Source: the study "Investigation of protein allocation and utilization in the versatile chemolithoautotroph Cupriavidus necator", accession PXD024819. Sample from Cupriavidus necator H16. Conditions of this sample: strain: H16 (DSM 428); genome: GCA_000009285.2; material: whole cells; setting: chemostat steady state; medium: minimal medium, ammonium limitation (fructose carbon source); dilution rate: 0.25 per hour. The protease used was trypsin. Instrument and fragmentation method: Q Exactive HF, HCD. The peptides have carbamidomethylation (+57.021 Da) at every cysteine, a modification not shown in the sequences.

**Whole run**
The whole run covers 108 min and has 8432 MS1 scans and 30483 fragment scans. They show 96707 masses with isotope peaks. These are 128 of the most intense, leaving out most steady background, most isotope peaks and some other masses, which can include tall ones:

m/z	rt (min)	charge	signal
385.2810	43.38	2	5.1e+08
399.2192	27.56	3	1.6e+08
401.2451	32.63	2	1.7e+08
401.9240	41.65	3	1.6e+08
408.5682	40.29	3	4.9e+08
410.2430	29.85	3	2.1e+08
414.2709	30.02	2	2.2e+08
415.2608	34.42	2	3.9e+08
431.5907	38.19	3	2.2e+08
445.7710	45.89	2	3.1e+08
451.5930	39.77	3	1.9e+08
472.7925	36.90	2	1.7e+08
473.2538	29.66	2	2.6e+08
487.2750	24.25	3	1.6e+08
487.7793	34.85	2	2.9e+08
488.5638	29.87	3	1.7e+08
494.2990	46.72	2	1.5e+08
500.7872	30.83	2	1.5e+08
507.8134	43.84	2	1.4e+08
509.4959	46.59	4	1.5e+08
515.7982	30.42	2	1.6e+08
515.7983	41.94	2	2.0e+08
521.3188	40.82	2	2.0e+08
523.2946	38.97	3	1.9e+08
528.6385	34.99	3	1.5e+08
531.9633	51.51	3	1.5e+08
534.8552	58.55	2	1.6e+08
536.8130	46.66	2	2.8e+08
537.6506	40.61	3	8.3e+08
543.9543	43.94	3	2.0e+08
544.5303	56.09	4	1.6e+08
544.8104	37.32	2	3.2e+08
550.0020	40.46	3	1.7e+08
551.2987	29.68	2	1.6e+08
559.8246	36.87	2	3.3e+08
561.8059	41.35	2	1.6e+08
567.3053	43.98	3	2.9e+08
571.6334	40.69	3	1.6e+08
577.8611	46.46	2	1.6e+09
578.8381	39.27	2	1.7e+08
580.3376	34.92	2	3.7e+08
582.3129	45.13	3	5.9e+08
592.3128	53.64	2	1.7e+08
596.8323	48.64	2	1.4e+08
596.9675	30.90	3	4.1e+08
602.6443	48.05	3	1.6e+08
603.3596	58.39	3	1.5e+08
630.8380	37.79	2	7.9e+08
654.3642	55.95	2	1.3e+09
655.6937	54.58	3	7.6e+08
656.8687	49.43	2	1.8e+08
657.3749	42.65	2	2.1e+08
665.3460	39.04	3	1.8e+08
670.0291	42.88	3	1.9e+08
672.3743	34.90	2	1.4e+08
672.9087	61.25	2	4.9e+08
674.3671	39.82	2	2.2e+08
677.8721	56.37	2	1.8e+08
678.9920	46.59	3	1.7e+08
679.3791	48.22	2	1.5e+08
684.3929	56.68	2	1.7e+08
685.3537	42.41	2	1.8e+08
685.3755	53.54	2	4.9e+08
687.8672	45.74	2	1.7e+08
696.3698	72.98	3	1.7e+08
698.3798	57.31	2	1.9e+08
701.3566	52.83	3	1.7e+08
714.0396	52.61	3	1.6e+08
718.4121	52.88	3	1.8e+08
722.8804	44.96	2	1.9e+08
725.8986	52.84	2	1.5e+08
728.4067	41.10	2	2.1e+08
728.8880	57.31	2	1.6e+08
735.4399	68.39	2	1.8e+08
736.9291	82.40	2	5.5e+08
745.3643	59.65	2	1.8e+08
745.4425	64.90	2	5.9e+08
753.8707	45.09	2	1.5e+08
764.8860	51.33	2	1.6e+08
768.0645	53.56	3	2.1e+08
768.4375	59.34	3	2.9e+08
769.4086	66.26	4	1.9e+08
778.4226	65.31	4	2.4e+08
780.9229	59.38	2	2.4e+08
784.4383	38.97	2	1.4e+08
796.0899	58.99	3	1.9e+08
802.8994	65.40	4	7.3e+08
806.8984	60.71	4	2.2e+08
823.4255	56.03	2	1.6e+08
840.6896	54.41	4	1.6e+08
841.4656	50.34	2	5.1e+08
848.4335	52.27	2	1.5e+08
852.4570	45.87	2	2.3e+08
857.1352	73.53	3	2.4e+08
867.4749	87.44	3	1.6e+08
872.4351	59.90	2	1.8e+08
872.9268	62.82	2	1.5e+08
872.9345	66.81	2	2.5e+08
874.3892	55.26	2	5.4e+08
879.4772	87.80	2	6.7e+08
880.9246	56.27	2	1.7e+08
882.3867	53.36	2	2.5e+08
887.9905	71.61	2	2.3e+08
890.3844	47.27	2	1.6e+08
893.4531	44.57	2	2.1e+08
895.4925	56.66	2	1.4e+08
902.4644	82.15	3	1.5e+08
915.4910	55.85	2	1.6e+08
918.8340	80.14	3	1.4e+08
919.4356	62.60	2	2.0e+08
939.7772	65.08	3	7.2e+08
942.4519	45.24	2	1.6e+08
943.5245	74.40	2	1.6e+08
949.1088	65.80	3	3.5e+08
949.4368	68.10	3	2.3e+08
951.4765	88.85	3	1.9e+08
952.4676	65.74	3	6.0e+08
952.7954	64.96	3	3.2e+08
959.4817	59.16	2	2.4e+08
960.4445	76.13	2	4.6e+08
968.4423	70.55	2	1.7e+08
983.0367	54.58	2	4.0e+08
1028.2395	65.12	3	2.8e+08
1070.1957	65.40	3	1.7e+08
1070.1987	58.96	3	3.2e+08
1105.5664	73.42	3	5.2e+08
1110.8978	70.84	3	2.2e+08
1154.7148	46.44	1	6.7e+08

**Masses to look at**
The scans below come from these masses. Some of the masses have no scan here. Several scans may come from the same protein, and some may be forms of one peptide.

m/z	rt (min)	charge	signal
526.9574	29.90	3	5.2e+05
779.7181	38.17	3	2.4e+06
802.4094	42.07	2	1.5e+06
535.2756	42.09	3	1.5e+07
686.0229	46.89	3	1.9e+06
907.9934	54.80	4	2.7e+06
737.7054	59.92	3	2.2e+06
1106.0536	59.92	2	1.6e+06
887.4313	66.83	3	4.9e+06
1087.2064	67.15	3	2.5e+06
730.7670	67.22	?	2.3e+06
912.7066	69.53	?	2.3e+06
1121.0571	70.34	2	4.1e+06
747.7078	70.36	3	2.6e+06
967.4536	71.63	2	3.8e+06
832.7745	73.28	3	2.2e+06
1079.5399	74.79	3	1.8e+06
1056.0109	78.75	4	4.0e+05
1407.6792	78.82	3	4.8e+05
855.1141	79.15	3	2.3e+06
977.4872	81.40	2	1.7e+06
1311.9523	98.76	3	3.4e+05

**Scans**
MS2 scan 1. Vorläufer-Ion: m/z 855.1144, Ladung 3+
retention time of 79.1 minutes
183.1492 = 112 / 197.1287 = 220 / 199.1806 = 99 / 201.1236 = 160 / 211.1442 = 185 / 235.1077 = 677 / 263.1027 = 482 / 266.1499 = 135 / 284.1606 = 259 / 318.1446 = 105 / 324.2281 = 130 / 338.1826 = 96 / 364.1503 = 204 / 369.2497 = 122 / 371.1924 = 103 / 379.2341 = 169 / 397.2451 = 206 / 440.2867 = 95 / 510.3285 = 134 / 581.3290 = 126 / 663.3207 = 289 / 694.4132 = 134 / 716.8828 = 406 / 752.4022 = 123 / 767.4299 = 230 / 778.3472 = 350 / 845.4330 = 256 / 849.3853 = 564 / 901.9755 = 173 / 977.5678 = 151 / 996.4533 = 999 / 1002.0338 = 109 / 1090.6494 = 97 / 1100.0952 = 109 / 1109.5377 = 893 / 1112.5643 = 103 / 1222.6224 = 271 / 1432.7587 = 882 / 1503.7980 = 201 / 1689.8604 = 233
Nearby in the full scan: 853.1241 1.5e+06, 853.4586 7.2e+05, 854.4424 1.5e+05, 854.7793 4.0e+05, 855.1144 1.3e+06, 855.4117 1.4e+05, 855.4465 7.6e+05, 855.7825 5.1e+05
Putative peptide: DFTPVSLLGEAPLILFADSTHYR with an M+1 precursor
Chance of being right: 99%
From: Probable extra-cytoplasmic solute receptor (H16_B0302, Q0K4H2)
Assigned peaks:
y2	338.1826
y5	663.3207
y6	778.3472
y7	849.3853
y8	996.4533
y9	1109.5377
y10	1222.6224
y12	1432.7587
y12²⁺	716.8828
y13	1503.7980
y13²⁺	752.4022
y15	1689.8604
y15²⁺	845.4330
y16²⁺	901.9755
y18²⁺	1002.0338
y20²⁺	1100.0952
b2	263.1027
b3	364.1503
b11-H2O	1112.5643
a2	235.1077
PL-CO internal	183.1492
PV internal	197.1287
SL internal	201.1236
PL internal	211.1442
PVS-H2O internal	266.1499
PVS internal	284.1606
PLI internal	324.2281
LGEA internal	371.1924
PVSL internal	397.2451
PVSLL internal	510.3285

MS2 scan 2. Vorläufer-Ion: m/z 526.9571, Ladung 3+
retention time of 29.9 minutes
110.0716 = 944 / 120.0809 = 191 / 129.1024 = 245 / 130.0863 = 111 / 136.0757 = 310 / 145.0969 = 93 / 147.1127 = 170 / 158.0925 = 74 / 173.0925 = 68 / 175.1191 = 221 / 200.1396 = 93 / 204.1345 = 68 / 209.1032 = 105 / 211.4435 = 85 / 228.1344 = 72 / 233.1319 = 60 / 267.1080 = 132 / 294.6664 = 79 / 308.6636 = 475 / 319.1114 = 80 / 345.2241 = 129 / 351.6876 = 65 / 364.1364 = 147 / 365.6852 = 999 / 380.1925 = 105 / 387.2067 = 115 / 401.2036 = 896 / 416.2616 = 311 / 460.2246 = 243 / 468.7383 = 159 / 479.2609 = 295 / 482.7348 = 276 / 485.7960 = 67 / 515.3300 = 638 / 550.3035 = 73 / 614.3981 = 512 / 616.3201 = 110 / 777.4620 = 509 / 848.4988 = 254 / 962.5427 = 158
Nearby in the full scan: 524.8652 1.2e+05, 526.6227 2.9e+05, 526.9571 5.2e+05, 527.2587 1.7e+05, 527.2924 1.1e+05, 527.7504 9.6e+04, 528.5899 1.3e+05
Putative peptide: HEIVHNAYVVAGLR with an M+1 precursor
Chance of being right: 99%
From: 4-hydroxy-3-methylbut-2-enyl diphosphate reductase (ispH, A0AAE6DGV6)
Assigned peaks:
y1	175.1191
y3	345.2241
y4	416.2616
y5	515.3300
y6	614.3981
y7	777.4620
y8	848.4988
y9	962.5427
y10²⁺	550.3035
b2	267.1080
b3	380.1925
b4	479.2609
b5	616.3201
b5²⁺	308.6636
b6²⁺	365.6852
b7²⁺	401.2036
b8²⁺	482.7348
y1-NH3	158.0925
VAG internal	228.1344
imm(H)	110.0716
imm(Y)	136.0757

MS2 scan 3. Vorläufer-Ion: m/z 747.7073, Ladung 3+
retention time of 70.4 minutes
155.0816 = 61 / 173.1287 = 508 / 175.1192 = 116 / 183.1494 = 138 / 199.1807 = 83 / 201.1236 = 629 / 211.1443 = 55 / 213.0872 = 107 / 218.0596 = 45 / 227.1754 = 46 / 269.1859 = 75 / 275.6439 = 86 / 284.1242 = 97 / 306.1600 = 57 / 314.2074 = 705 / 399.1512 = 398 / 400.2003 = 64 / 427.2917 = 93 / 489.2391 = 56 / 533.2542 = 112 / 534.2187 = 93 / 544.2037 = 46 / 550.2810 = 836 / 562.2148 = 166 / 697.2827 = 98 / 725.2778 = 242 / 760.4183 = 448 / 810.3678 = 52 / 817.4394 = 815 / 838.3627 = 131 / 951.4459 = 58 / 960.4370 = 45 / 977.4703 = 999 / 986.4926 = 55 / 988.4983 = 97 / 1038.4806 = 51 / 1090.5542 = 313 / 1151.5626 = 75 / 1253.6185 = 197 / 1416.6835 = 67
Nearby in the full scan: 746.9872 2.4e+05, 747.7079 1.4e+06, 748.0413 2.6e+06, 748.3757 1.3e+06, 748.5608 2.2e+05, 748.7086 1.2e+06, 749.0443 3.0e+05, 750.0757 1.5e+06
Putative peptide: SILLPDADYYICGPIPFMR
Chance of being right: 99%
From: Flavohemoprotein (hmp, P39662)
Assigned peaks:
y1	175.1192
y2	306.1600
y4	550.2810
y4²⁺	275.6439
y6	760.4183
y7	817.4394
y8	977.4703
y8²⁺	489.2391
y9	1090.5542
y10	1253.6185
y11	1416.6835
b2	201.1236
b3	314.2074
b4	427.2917
b9	988.4983
b10	1151.5626
y4-NH3	533.2542
y8-NH3	960.4370
a2	173.1287
GP internal	155.0816
LP-CO internal	183.1494
IL-CO internal	199.1807
LP internal	211.1443
PD internal	213.0872
CG internal	218.0596
IL internal	227.1754
PDA internal	284.1242
PDAD internal	399.1512
PDADY internal	562.2148
PDADYY internal	725.2778

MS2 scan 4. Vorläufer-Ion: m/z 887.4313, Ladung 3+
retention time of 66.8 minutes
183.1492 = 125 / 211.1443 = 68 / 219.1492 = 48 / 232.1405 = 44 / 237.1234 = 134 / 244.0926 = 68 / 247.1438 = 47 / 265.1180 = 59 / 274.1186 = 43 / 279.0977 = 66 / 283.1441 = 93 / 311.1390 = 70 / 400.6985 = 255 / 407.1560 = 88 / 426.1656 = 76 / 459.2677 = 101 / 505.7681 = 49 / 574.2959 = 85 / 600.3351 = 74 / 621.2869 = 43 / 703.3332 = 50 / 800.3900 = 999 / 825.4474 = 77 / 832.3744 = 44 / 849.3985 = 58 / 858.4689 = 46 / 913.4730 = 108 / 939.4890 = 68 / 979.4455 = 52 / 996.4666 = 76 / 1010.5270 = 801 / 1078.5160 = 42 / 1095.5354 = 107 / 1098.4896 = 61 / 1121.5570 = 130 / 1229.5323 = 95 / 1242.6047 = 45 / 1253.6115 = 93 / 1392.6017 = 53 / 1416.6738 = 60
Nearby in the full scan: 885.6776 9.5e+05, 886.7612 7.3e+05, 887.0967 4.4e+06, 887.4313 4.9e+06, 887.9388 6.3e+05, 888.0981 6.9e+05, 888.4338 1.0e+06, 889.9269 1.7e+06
Putative peptide: TYENLDLFVFYDQPLPEDVQGR with an M+2 precursor
Chance of being right: 99%
From: Flavohemoprotein (hmp, P39662)
Assigned peaks:
y2	232.1405
y4	459.2677
y5	574.2959
y6	703.3332
y7	800.3900
y7²⁺	400.6985
y8	913.4730
y9	1010.5270
y9²⁺	505.7681
y11	1253.6115
y12	1416.6738
b2	265.1180
b5	621.2869
b7	849.3985
b8	996.4666
b9	1095.5354
b10	1242.6047
y10-NH3	1121.5570
b7-NH3	832.3744
b8-NH3	979.4455
b9-NH3	1078.5160
a2	237.1234
PL-CO internal	183.1492
PL internal	211.1443
FV-CO internal	219.1492
EN internal	244.0926
FV internal	247.1438
YD internal	279.0977
FY-CO internal	283.1441
FY internal	311.1390
YEN internal	407.1560
FYD internal	426.1656

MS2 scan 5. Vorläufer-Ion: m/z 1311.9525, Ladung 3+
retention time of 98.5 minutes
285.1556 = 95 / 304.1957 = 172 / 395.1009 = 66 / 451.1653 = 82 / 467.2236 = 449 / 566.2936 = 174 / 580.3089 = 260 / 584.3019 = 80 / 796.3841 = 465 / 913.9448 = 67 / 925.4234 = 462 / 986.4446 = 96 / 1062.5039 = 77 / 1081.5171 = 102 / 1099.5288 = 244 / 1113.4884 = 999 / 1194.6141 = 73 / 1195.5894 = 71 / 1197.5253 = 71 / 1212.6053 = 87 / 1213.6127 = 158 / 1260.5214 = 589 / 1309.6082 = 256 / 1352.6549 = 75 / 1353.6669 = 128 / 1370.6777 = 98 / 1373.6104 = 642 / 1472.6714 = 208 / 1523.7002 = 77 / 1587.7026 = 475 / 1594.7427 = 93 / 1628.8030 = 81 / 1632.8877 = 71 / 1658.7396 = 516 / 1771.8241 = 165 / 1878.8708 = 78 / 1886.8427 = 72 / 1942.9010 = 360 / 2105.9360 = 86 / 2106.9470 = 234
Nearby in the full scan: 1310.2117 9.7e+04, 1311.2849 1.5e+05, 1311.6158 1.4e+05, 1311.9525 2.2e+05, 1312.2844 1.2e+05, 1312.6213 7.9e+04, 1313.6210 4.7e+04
Putative peptide: EVLGNAATDDIISAWAQAYGNLADVLM(+15.99)GMESELYER with an M+2 precursor
Chance of being right: 99%
From: Flavohemoprotein (hmp, P39662)
Assigned peaks:
y3	467.2236
y4	580.3089
y6	796.3841
y7	925.4234
y9	1113.4884
y10	1260.5214
y11	1373.6104
y12	1472.6714
y13	1587.7026
y14	1658.7396
y15	1771.8241
y17	1942.9010
y18	2105.9360
b6	584.3019
b10	986.4446
b11	1099.5288
b12	1212.6053
b14	1370.6777
y11-CH4SO	1309.6082
y13-CH4SO	1523.7002
y14-CH4SO	1594.7427
b6-H2O	566.2936
b11-H2O	1081.5171
b12-H2O	1194.6141
b12-NH3	1195.5894
b14-H2O	1352.6549
b14-NH3	1353.6669
LGN internal	285.1556
b12 iso1	1213.6127
y18 iso1	2106.9470

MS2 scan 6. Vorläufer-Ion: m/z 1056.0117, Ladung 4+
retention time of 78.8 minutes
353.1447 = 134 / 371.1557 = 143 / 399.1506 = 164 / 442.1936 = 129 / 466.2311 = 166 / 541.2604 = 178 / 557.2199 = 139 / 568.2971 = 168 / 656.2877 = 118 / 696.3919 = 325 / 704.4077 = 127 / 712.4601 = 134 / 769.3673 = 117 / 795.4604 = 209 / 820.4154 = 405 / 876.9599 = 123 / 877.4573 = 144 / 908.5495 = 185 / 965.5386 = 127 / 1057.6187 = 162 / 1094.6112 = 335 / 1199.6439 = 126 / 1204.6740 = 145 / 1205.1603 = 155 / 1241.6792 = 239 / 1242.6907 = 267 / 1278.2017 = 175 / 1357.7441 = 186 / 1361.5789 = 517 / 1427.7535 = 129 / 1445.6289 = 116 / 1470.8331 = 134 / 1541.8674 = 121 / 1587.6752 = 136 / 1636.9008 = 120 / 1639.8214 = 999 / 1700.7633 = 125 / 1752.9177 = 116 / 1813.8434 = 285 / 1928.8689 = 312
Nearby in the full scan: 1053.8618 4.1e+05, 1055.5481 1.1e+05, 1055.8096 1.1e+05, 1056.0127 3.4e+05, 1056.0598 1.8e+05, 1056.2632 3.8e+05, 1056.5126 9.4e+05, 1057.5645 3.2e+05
Putative peptide: DGPTIWEDHFYPEIIDPDTGAVLPDGEFGELVFTSLTK
Chance of being right: 90%
From: Phenylacetate-coenzyme A ligase (paaL1, Q0K6I9)
Assigned peaks:
y6	696.3919
y7	795.4604
y8	908.5495
y10	1094.6112
y11	1241.6792
y13	1427.7535
y15	1639.8214
y15²⁺	820.4154
y16	1752.9177
y16²⁺	876.9599
b4	371.1557
b11	1361.5789
b13	1587.6752
b14	1700.7633
b15	1813.8434
b16	1928.8689
b4-H2O	353.1447
b5-H2O	466.2311
PDGE internal	399.1506
PDTGA internal	442.1936
PDTGAV internal	541.2604
PEIID internal	568.2971
y16²⁺ iso1	877.4573
y11 iso1	1242.6907

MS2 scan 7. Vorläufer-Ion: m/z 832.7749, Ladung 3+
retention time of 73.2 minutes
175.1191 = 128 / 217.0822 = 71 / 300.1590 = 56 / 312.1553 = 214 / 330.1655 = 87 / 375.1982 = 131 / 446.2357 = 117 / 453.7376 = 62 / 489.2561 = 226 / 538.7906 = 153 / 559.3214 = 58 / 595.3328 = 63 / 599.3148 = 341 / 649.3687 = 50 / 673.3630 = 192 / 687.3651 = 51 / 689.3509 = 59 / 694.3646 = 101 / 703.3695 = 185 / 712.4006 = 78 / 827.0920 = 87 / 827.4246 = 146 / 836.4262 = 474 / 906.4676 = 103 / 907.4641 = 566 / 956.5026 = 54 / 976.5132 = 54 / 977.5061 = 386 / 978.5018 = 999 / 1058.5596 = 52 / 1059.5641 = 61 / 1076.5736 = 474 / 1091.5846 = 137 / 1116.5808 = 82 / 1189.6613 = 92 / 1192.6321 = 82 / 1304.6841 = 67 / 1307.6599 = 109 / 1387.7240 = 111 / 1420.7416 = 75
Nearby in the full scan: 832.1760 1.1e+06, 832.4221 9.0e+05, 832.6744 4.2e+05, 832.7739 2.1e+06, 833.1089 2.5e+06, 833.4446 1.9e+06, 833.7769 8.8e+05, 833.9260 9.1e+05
Putative peptide: ELVHGIEQAVLDTLAAYNLAAER
Chance of being right: 99%
From: Octanoyltransferase (lipB, Q0KFE7)
Assigned peaks:
y1	175.1191
y3	375.1982
y4	446.2357
y5	559.3214
y6	673.3630
y7	836.4262
y8	907.4641
y9	978.5018
y10	1091.5846
y11	1192.6321
y12	1307.6599
y13	1420.7416
b6	649.3687
b8	906.4676
b8²⁺	453.7376
b9	977.5061
b9²⁺	489.2561
b10	1076.5736
b10²⁺	538.7906
b11	1189.6613
b11²⁺	595.3328
b12	1304.6841
b13²⁺	703.3695
b10-H2O	1058.5596
b13-H2O	1387.7240
b13-H2O²⁺	694.3646
parent-NH3³⁺	827.0920
DT internal	217.0822
LDT-H2O internal	312.1553
LDT internal	330.1655
parent-NH3³⁺ iso1	827.4246
b10-H2O iso1	1059.5641

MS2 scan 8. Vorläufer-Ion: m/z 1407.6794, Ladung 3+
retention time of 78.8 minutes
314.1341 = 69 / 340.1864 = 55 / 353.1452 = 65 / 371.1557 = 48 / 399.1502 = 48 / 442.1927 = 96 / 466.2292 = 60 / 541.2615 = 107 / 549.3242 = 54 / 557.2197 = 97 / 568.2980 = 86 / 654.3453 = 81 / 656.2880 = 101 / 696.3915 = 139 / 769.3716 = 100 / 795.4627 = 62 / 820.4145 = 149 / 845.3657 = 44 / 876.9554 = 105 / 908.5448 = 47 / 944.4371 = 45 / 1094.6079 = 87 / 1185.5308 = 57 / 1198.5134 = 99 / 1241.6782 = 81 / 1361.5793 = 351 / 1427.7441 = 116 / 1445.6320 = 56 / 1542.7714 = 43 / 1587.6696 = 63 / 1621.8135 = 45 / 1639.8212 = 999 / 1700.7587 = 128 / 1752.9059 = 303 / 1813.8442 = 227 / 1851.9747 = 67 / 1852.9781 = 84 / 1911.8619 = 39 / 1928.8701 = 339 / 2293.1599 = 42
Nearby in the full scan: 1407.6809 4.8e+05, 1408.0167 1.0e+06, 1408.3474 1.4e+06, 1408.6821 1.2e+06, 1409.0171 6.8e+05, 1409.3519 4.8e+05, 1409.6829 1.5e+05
The same neutral mass as scan 6, at another charge and at about the same time. The peaks in common include that scan's y8, y10, y11, y13, y15, y15²⁺, y16 and y16²⁺.
Putative peptide: DGPTIWEDHFYPEIIDPDTGAVLPDGEFGELVFTSLTK
Chance of being right: 90%
From: Phenylacetate-coenzyme A ligase (paaL1, Q0K6I9)
Assigned peaks:
y5	549.3242
y6	696.3915
y7	795.4627
y8	908.5448
y10	1094.6079
y11	1241.6782
y13	1427.7441
y14	1542.7714
y15	1639.8212
y15²⁺	820.4145
y16	1752.9059
y16²⁺	876.9554
y17	1851.9747
y22	2293.1599
b4	371.1557
b10	1198.5134
b11	1361.5793
b13	1587.6696
b14	1700.7587
b15	1813.8442
b16	1928.8701
b21²⁺	1185.5308
y6-NH3²⁺	340.1864
y15-H2O	1621.8135
b4-H2O	353.1452
b5-H2O	466.2292
PDT internal	314.1341
PDGE internal	399.1502
PDTGA internal	442.1927
PDTGAV internal	541.2615
PEIID internal	568.2980
y17 iso1	1852.9781

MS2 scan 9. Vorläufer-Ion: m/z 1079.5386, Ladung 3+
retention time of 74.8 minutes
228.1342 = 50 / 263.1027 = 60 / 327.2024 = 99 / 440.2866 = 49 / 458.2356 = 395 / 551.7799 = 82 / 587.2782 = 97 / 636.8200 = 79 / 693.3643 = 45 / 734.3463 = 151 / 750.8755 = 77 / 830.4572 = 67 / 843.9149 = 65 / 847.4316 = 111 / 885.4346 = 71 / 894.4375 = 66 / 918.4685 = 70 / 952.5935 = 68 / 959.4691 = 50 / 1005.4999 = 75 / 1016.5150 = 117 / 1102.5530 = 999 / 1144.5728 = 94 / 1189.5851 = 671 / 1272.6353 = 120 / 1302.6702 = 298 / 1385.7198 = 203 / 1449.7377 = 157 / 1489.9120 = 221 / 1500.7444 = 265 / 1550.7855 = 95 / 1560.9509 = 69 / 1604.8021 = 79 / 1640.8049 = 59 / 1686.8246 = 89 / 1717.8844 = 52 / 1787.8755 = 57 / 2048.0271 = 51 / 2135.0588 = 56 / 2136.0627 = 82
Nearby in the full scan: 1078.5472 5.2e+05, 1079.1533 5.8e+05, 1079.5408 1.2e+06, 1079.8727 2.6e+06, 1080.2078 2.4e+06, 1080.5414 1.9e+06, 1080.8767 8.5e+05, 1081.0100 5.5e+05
Putative peptide: DFLNALRGEQQIDWTFLSPSALFEPGER
Chance of being right: 99%
From: NAD(P)-dependent oxidoreductase (H16_A2352, Q0K974)
Assigned peaks:
y4	458.2356
y5	587.2782
y6	734.3463
y7	847.4316
y8	918.4685
y9	1005.4999
y10	1102.5530
y10²⁺	551.7799
y11	1189.5851
y12	1302.6702
y13	1449.7377
y14	1550.7855
b2	263.1027
b7	830.4572
b9	1016.5150
b10	1144.5728
b11	1272.6353
b11²⁺	636.8200
b12	1385.7198
b12²⁺	693.3643
b13	1500.7444
b13²⁺	750.8755
b14	1686.8246
b14²⁺	843.9149
b15	1787.8755
b15²⁺	894.4375
b17	2048.0271
b18	2135.0588
b15-H2O²⁺	885.4346
b16-NH3²⁺	959.4691
LN internal	228.1342
b18 iso1	2136.0627

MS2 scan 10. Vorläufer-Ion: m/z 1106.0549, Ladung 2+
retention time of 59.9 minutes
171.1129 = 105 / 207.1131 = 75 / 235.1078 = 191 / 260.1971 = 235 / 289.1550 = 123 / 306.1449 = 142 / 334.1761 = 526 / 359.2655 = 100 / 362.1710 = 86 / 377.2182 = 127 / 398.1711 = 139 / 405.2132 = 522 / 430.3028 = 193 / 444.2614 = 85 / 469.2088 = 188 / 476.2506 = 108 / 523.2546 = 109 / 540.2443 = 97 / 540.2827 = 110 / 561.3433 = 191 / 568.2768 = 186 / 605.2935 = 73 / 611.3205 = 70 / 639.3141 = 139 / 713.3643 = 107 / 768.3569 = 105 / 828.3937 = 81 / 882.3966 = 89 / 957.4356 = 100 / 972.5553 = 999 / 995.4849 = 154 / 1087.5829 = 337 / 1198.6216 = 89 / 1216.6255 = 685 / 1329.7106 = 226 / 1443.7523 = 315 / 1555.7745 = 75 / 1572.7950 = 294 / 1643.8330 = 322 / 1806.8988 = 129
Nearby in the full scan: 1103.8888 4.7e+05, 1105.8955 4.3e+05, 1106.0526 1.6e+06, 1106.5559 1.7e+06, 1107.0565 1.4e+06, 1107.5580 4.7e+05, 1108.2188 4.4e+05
Putative peptide: AVYAYAENIEDPNSLMAVLK
Chance of being right: 99%
From: Flavohemoprotein (hmp, P39662)
Assigned peaks:
y2	260.1971
y3	359.2655
y4	430.3028
y5	561.3433
y9	972.5553
y10	1087.5829
y11	1216.6255
y12	1329.7106
y13	1443.7523
y14	1572.7950
y15	1643.8330
y16	1806.8988
b2	171.1129
b3	334.1761
b4	405.2132
b5	568.2768
b6	639.3141
b7	768.3569
b8	882.3966
b9	995.4849
y11-H2O	1198.6216
y14-NH3	1555.7745
a4	377.2182
a5	540.2827
a6	611.3205
YA-CO internal	207.1131
YA internal	235.1078
AYA internal	306.1449
YAY internal	398.1711
YAYA internal	469.2088

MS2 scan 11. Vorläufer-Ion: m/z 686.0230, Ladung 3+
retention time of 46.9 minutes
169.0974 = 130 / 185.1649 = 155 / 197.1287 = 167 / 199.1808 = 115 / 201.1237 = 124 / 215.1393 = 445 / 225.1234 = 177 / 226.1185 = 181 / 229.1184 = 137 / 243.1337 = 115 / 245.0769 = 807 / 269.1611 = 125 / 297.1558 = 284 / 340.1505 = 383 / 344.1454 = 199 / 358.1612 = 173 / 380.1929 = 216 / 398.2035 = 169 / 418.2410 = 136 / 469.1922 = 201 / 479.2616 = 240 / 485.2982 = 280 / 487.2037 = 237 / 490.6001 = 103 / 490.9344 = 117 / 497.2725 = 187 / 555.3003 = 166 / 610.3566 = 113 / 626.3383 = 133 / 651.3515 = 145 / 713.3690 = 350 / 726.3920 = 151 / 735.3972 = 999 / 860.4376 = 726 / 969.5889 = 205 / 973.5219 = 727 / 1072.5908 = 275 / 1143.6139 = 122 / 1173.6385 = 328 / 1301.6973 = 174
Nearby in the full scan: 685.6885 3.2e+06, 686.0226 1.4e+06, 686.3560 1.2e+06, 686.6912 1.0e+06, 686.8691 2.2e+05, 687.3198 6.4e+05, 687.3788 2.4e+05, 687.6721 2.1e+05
Putative peptide: ELDEVPAGATVIFSAHGVSR with an M+1 precursor
Chance of being right: 99%
From: 4-hydroxy-3-methylbut-2-enyl diphosphate reductase (ispH, A0AAE6DGV6)
Assigned peaks:
y4	418.2410
y5	555.3003
y6	626.3383
y7	713.3690
y8	860.4376
y9	973.5219
y10	1072.5908
y11	1173.6385
y13	1301.6973
y13²⁺	651.3515
y15²⁺	735.3972
b2	243.1337
b3	358.1612
b4	487.2037
y15-H2O²⁺	726.3920
b2-H2O	225.1234
b3-H2O	340.1505
b4-H2O	469.1922
a2	215.1393
PA internal	169.0974
VP internal	197.1287
TV internal	201.1237
PAG internal	226.1185
LD internal	229.1184
DE internal	245.0769
PAGA internal	297.1558
DEV internal	344.1454
PAGAT internal	398.2035
PAGATV internal	497.2725

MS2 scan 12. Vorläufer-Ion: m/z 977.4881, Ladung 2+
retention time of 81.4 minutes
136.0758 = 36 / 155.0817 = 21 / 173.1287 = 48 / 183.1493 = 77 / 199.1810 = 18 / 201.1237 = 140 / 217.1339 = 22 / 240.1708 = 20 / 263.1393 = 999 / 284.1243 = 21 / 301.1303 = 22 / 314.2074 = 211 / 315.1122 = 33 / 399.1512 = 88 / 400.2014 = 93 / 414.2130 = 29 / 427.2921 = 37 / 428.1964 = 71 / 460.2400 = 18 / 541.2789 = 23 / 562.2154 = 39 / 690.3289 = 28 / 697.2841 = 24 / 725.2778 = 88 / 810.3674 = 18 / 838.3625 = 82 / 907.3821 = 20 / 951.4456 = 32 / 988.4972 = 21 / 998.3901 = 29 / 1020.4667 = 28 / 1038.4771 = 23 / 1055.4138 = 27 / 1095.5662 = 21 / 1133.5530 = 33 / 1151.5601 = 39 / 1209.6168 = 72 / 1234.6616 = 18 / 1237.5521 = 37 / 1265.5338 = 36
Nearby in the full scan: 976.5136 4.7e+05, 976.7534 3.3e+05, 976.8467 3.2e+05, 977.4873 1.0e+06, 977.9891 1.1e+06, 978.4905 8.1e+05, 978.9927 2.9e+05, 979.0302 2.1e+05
Against scan 3, this peptide measures about 287.14 Da lighter. The peaks in common include that scan's b2, b3, b4, b9 and b10. Shifted by that mass: that scan's y4 to 263.1393 (y2 here), y8 to 690.3289 (y6 here).
Putative peptide: SILLPDADYYICGPIPF
Chance of being right: 90%
From: Flavohemoprotein (hmp, P39662)
Assigned peaks:
y2	263.1393
y6	690.3289
b2	201.1237
b3	314.2074
b4	427.2921
b9	988.4972
b10	1151.5601
b10-H2O	1133.5530
a2	173.1287
GP internal	155.0817
PDA internal	284.1243
CGP internal	315.1122
PDAD internal	399.1512
ICGP internal	428.1964
PDADY internal	562.2154
PDADYY internal	725.2778
imm(Y)	136.0758

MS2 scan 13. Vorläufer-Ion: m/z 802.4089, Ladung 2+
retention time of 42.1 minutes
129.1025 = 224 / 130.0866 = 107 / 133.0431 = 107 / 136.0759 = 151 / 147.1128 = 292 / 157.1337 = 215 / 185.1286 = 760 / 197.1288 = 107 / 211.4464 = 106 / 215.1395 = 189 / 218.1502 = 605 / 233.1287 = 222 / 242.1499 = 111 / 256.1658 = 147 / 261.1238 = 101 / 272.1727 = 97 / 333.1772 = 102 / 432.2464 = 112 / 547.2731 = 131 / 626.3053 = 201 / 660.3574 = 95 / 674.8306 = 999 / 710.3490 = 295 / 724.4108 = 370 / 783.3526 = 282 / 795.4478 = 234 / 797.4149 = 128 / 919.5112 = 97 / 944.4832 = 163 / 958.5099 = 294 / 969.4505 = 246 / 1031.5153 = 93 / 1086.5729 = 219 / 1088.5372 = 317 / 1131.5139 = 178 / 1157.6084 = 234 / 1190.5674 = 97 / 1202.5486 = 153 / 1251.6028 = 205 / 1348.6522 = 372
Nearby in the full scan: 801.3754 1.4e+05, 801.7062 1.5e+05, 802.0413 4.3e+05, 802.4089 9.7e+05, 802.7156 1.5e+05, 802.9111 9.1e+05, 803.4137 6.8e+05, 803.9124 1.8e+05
Putative peptide: LAAPYGSFHIDVDAK
Chance of being right: 99%
From: Flavohemoprotein (hmp, P39662)
Assigned peaks:
y1	147.1128
y2	218.1502
y3	333.1772
y4	432.2464
y5	547.2731
y6	660.3574
y7	797.4149
y8	944.4832
y9	1031.5153
y10	1088.5372
y11	1251.6028
y11²⁺	626.3053
y12	1348.6522
y12²⁺	674.8306
y13²⁺	710.3490
b2	185.1286
b3	256.1658
y1-H2O	129.1025
y1-NH3	130.0866
a2	157.1337
PY-CO internal	233.1287
PY internal	261.1238
imm(Y)	136.0759

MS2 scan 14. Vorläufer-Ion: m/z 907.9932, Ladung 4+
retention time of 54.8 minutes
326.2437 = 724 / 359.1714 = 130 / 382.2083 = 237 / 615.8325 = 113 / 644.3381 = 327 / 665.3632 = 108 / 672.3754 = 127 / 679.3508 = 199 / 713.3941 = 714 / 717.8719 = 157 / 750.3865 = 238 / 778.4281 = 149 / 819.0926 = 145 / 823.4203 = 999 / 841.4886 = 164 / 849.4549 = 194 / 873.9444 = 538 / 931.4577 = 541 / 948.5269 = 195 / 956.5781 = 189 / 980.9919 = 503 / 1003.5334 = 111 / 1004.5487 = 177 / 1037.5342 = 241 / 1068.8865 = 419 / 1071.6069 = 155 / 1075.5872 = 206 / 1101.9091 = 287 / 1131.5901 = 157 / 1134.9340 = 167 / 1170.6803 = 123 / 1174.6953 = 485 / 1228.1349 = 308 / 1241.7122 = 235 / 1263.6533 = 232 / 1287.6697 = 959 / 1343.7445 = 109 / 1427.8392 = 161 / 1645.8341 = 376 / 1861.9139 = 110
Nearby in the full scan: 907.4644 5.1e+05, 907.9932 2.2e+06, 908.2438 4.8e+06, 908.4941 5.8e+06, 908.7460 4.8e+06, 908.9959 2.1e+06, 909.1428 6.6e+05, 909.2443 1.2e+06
Putative peptide: LLVVGGAGSLHVAPGVQLVDTPNFPDAYKPEALAGR
Chance of being right: 90%
From: NAD(P)-dependent oxidoreductase (H16_A2352, Q0K974)
Assigned peaks:
y7	713.3941
y8	841.4886
y9	1004.5487
y10	1075.5872
y12	1287.6697
y12²⁺	644.3381
y13²⁺	717.8719
y15	1645.8341
y15²⁺	823.4203
y16²⁺	873.9444
y17	1861.9139
y17²⁺	931.4577
y18²⁺	980.9919
y19²⁺	1037.5342
y23²⁺	1228.1349
y23³⁺	819.0926
y24²⁺	1263.6533
y32³⁺	1068.8865
y33³⁺	1101.9091
y34³⁺	1134.9340
b3	326.2437
b13	1174.6953
b16	1427.8392
PNF internal	359.1714
PGVQ internal	382.2083

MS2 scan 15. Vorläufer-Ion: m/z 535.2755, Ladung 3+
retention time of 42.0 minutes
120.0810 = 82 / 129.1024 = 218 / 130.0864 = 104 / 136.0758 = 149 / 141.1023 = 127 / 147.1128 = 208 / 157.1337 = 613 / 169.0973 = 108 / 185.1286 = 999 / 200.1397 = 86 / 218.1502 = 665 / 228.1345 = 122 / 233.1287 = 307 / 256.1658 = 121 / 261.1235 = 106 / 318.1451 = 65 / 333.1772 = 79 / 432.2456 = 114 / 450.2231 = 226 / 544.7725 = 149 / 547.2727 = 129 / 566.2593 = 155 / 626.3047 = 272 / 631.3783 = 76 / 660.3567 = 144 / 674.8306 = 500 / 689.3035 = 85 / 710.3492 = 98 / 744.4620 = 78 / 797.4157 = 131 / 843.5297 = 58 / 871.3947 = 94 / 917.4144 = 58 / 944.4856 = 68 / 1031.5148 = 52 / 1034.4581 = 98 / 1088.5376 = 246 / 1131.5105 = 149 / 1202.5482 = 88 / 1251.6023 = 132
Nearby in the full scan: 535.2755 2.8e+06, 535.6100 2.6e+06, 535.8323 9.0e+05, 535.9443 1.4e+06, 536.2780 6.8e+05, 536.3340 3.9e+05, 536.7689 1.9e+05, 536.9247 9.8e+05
The same neutral mass as scan 13, in a different charge state and at about the same time. Shared peaks include scan 13's y7, y8, y9, y10, y11, y11²⁺, y12²⁺ and y13²⁺.
Putative peptide: LAAPYGSFHIDVDAK
Chance of being right: 99%
From: Flavohemoprotein (hmp, P39662)
Assigned peaks:
y1	147.1128
y2	218.1502
y3	333.1772
y4	432.2456
y5	547.2727
y6	660.3567
y7	797.4157
y8	944.4856
y9	1031.5148
y10	1088.5376
y10²⁺	544.7725
y11	1251.6023
y11²⁺	626.3047
y12²⁺	674.8306
y12³⁺	450.2231
y13²⁺	710.3492
b2	185.1286
b3	256.1658
y1-H2O	129.1024
y1-NH3	130.0864
y2-H2O	200.1397
a2	157.1337
AP-CO internal	141.1023
AP internal	169.0973
PY-CO internal	233.1287
PY internal	261.1235
PYG internal	318.1451
PYGSFH internal	689.3035
imm(F)	120.0810
imm(Y)	136.0758

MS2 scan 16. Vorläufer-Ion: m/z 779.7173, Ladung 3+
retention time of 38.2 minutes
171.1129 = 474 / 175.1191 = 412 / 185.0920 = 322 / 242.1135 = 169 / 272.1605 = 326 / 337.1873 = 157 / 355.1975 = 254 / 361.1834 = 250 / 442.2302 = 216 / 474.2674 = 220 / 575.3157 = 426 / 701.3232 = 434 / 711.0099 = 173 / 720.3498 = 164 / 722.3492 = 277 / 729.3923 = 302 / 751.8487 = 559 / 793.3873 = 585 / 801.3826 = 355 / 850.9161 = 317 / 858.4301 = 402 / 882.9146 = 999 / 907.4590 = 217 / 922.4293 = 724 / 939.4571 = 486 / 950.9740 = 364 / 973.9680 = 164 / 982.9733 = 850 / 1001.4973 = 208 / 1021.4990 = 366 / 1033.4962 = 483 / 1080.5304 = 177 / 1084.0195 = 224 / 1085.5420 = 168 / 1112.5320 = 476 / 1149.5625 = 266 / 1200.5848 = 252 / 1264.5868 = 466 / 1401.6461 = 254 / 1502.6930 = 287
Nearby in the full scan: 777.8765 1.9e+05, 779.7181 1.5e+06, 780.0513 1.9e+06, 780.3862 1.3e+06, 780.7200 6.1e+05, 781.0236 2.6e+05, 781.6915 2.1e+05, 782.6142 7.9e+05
Putative peptide: LGTTSLYVTHDQVEAM(+15.99)TLADR
Chance of being right: 99%
From: sn-glycerol-3-phosphate import ATP-binding protein UgpC (ugpC, Q0K998)
Assigned peaks:
y1	175.1191
y3	361.1834
y4	474.2674
y5	575.3157
y6	722.3492
y7	793.3873
y8	922.4293
y9	1021.4990
y10	1149.5625
y11	1264.5868
y12	1401.6461
y12²⁺	701.3232
y13	1502.6930
y13²⁺	751.8487
y14²⁺	801.3826
y15²⁺	882.9146
y16²⁺	939.4571
y17²⁺	982.9733
y18²⁺	1033.4962
y19²⁺	1084.0195
y20²⁺	1112.5320
b2	171.1129
b3	272.1605
y7-CH4SO	729.3923
y8-CH4SO	858.4301
y11-CH4SO	1200.5848
y15-CH4SO²⁺	850.9161
y16-CH4SO²⁺	907.4590
y17-CH4SO²⁺	950.9740
y17-H2O²⁺	973.9680
y18-CH4SO²⁺	1001.4973
y20-CH4SO²⁺	1080.5304
b4-H2O	355.1975
b5-H2O	442.2302

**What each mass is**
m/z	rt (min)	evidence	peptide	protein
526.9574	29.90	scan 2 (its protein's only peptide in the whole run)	HEIVHNAYVVAGLR with an M+1 precursor	ispH (rests on one peptide)
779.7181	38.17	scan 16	LGTTSLYVTHDQVEAM(+15.99)TLADR	ugpC
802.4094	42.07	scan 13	LAAPYGSFHIDVDAK	hmp
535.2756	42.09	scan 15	LAAPYGSFHIDVDAK	hmp
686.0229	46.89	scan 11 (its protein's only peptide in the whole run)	ELDEVPAGATVIFSAHGVSR with an M+1 precursor	ispH (rests on one peptide)
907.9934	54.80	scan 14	LLVVGGAGSLHVAPGVQLVDTPNFPDAYKPEALAGR	NAD(P)-dependent oxidoreductase (Q0K974)
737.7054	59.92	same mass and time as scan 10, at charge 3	AVYAYAENIEDPNSLMAVLK	hmp
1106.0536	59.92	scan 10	AVYAYAENIEDPNSLMAVLK	hmp
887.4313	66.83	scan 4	TYENLDLFVFYDQPLPEDVQGR with an M+2 precursor	hmp
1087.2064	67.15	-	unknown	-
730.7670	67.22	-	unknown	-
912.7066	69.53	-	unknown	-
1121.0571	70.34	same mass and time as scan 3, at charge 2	SILLPDADYYICGPIPFMR	hmp
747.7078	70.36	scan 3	SILLPDADYYICGPIPFMR	hmp
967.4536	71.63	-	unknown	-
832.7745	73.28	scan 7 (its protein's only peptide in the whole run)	ELVHGIEQAVLDTLAAYNLAAER	lipB (rests on one peptide)
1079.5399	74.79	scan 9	DFLNALRGEQQIDWTFLSPSALFEPGER	NAD(P)-dependent oxidoreductase (Q0K974)
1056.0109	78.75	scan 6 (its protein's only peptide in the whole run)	DGPTIWEDHFYPEIIDPDTGAVLPDGEFGELVFTSLTK	paaL1 (rests on one peptide)
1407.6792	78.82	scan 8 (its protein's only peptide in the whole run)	DGPTIWEDHFYPEIIDPDTGAVLPDGEFGELVFTSLTK	paaL1 (rests on one peptide)
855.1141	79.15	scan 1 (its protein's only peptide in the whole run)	DFTPVSLLGEAPLILFADSTHYR with an M+1 precursor	Probable extra-cytoplasmic solute receptor (Q0K4H2) (rests on one peptide)
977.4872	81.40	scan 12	SILLPDADYYICGPIPF	hmp
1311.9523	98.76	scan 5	EVLGNAATDDIISAWAQAYGNLADVLM(+15.99)GMESELYER with an M+2 precursor	hmp

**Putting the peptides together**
- Scans 2 and 11: 2 peptides of 4-hydroxy-3-methylbut-2-enyl diphosphate reductase (ispH, A0AAE6DGV6). These scans cover residues 46-59 and 68-87 of its 321 residues.
- Scans 3, 4, 5, 10, 12, 13 and 15: 6 peptides of Flavohemoprotein (hmp, P39662). These scans cover residues 60-79, 108-143, 252-266, 320-341 and 357-375 of its 403 residues.
- Scans 9 and 14: 2 peptides of NAD(P)-dependent oxidoreductase (H16_A2352, Q0K974). These scans cover residues 92-155 of its 203 residues.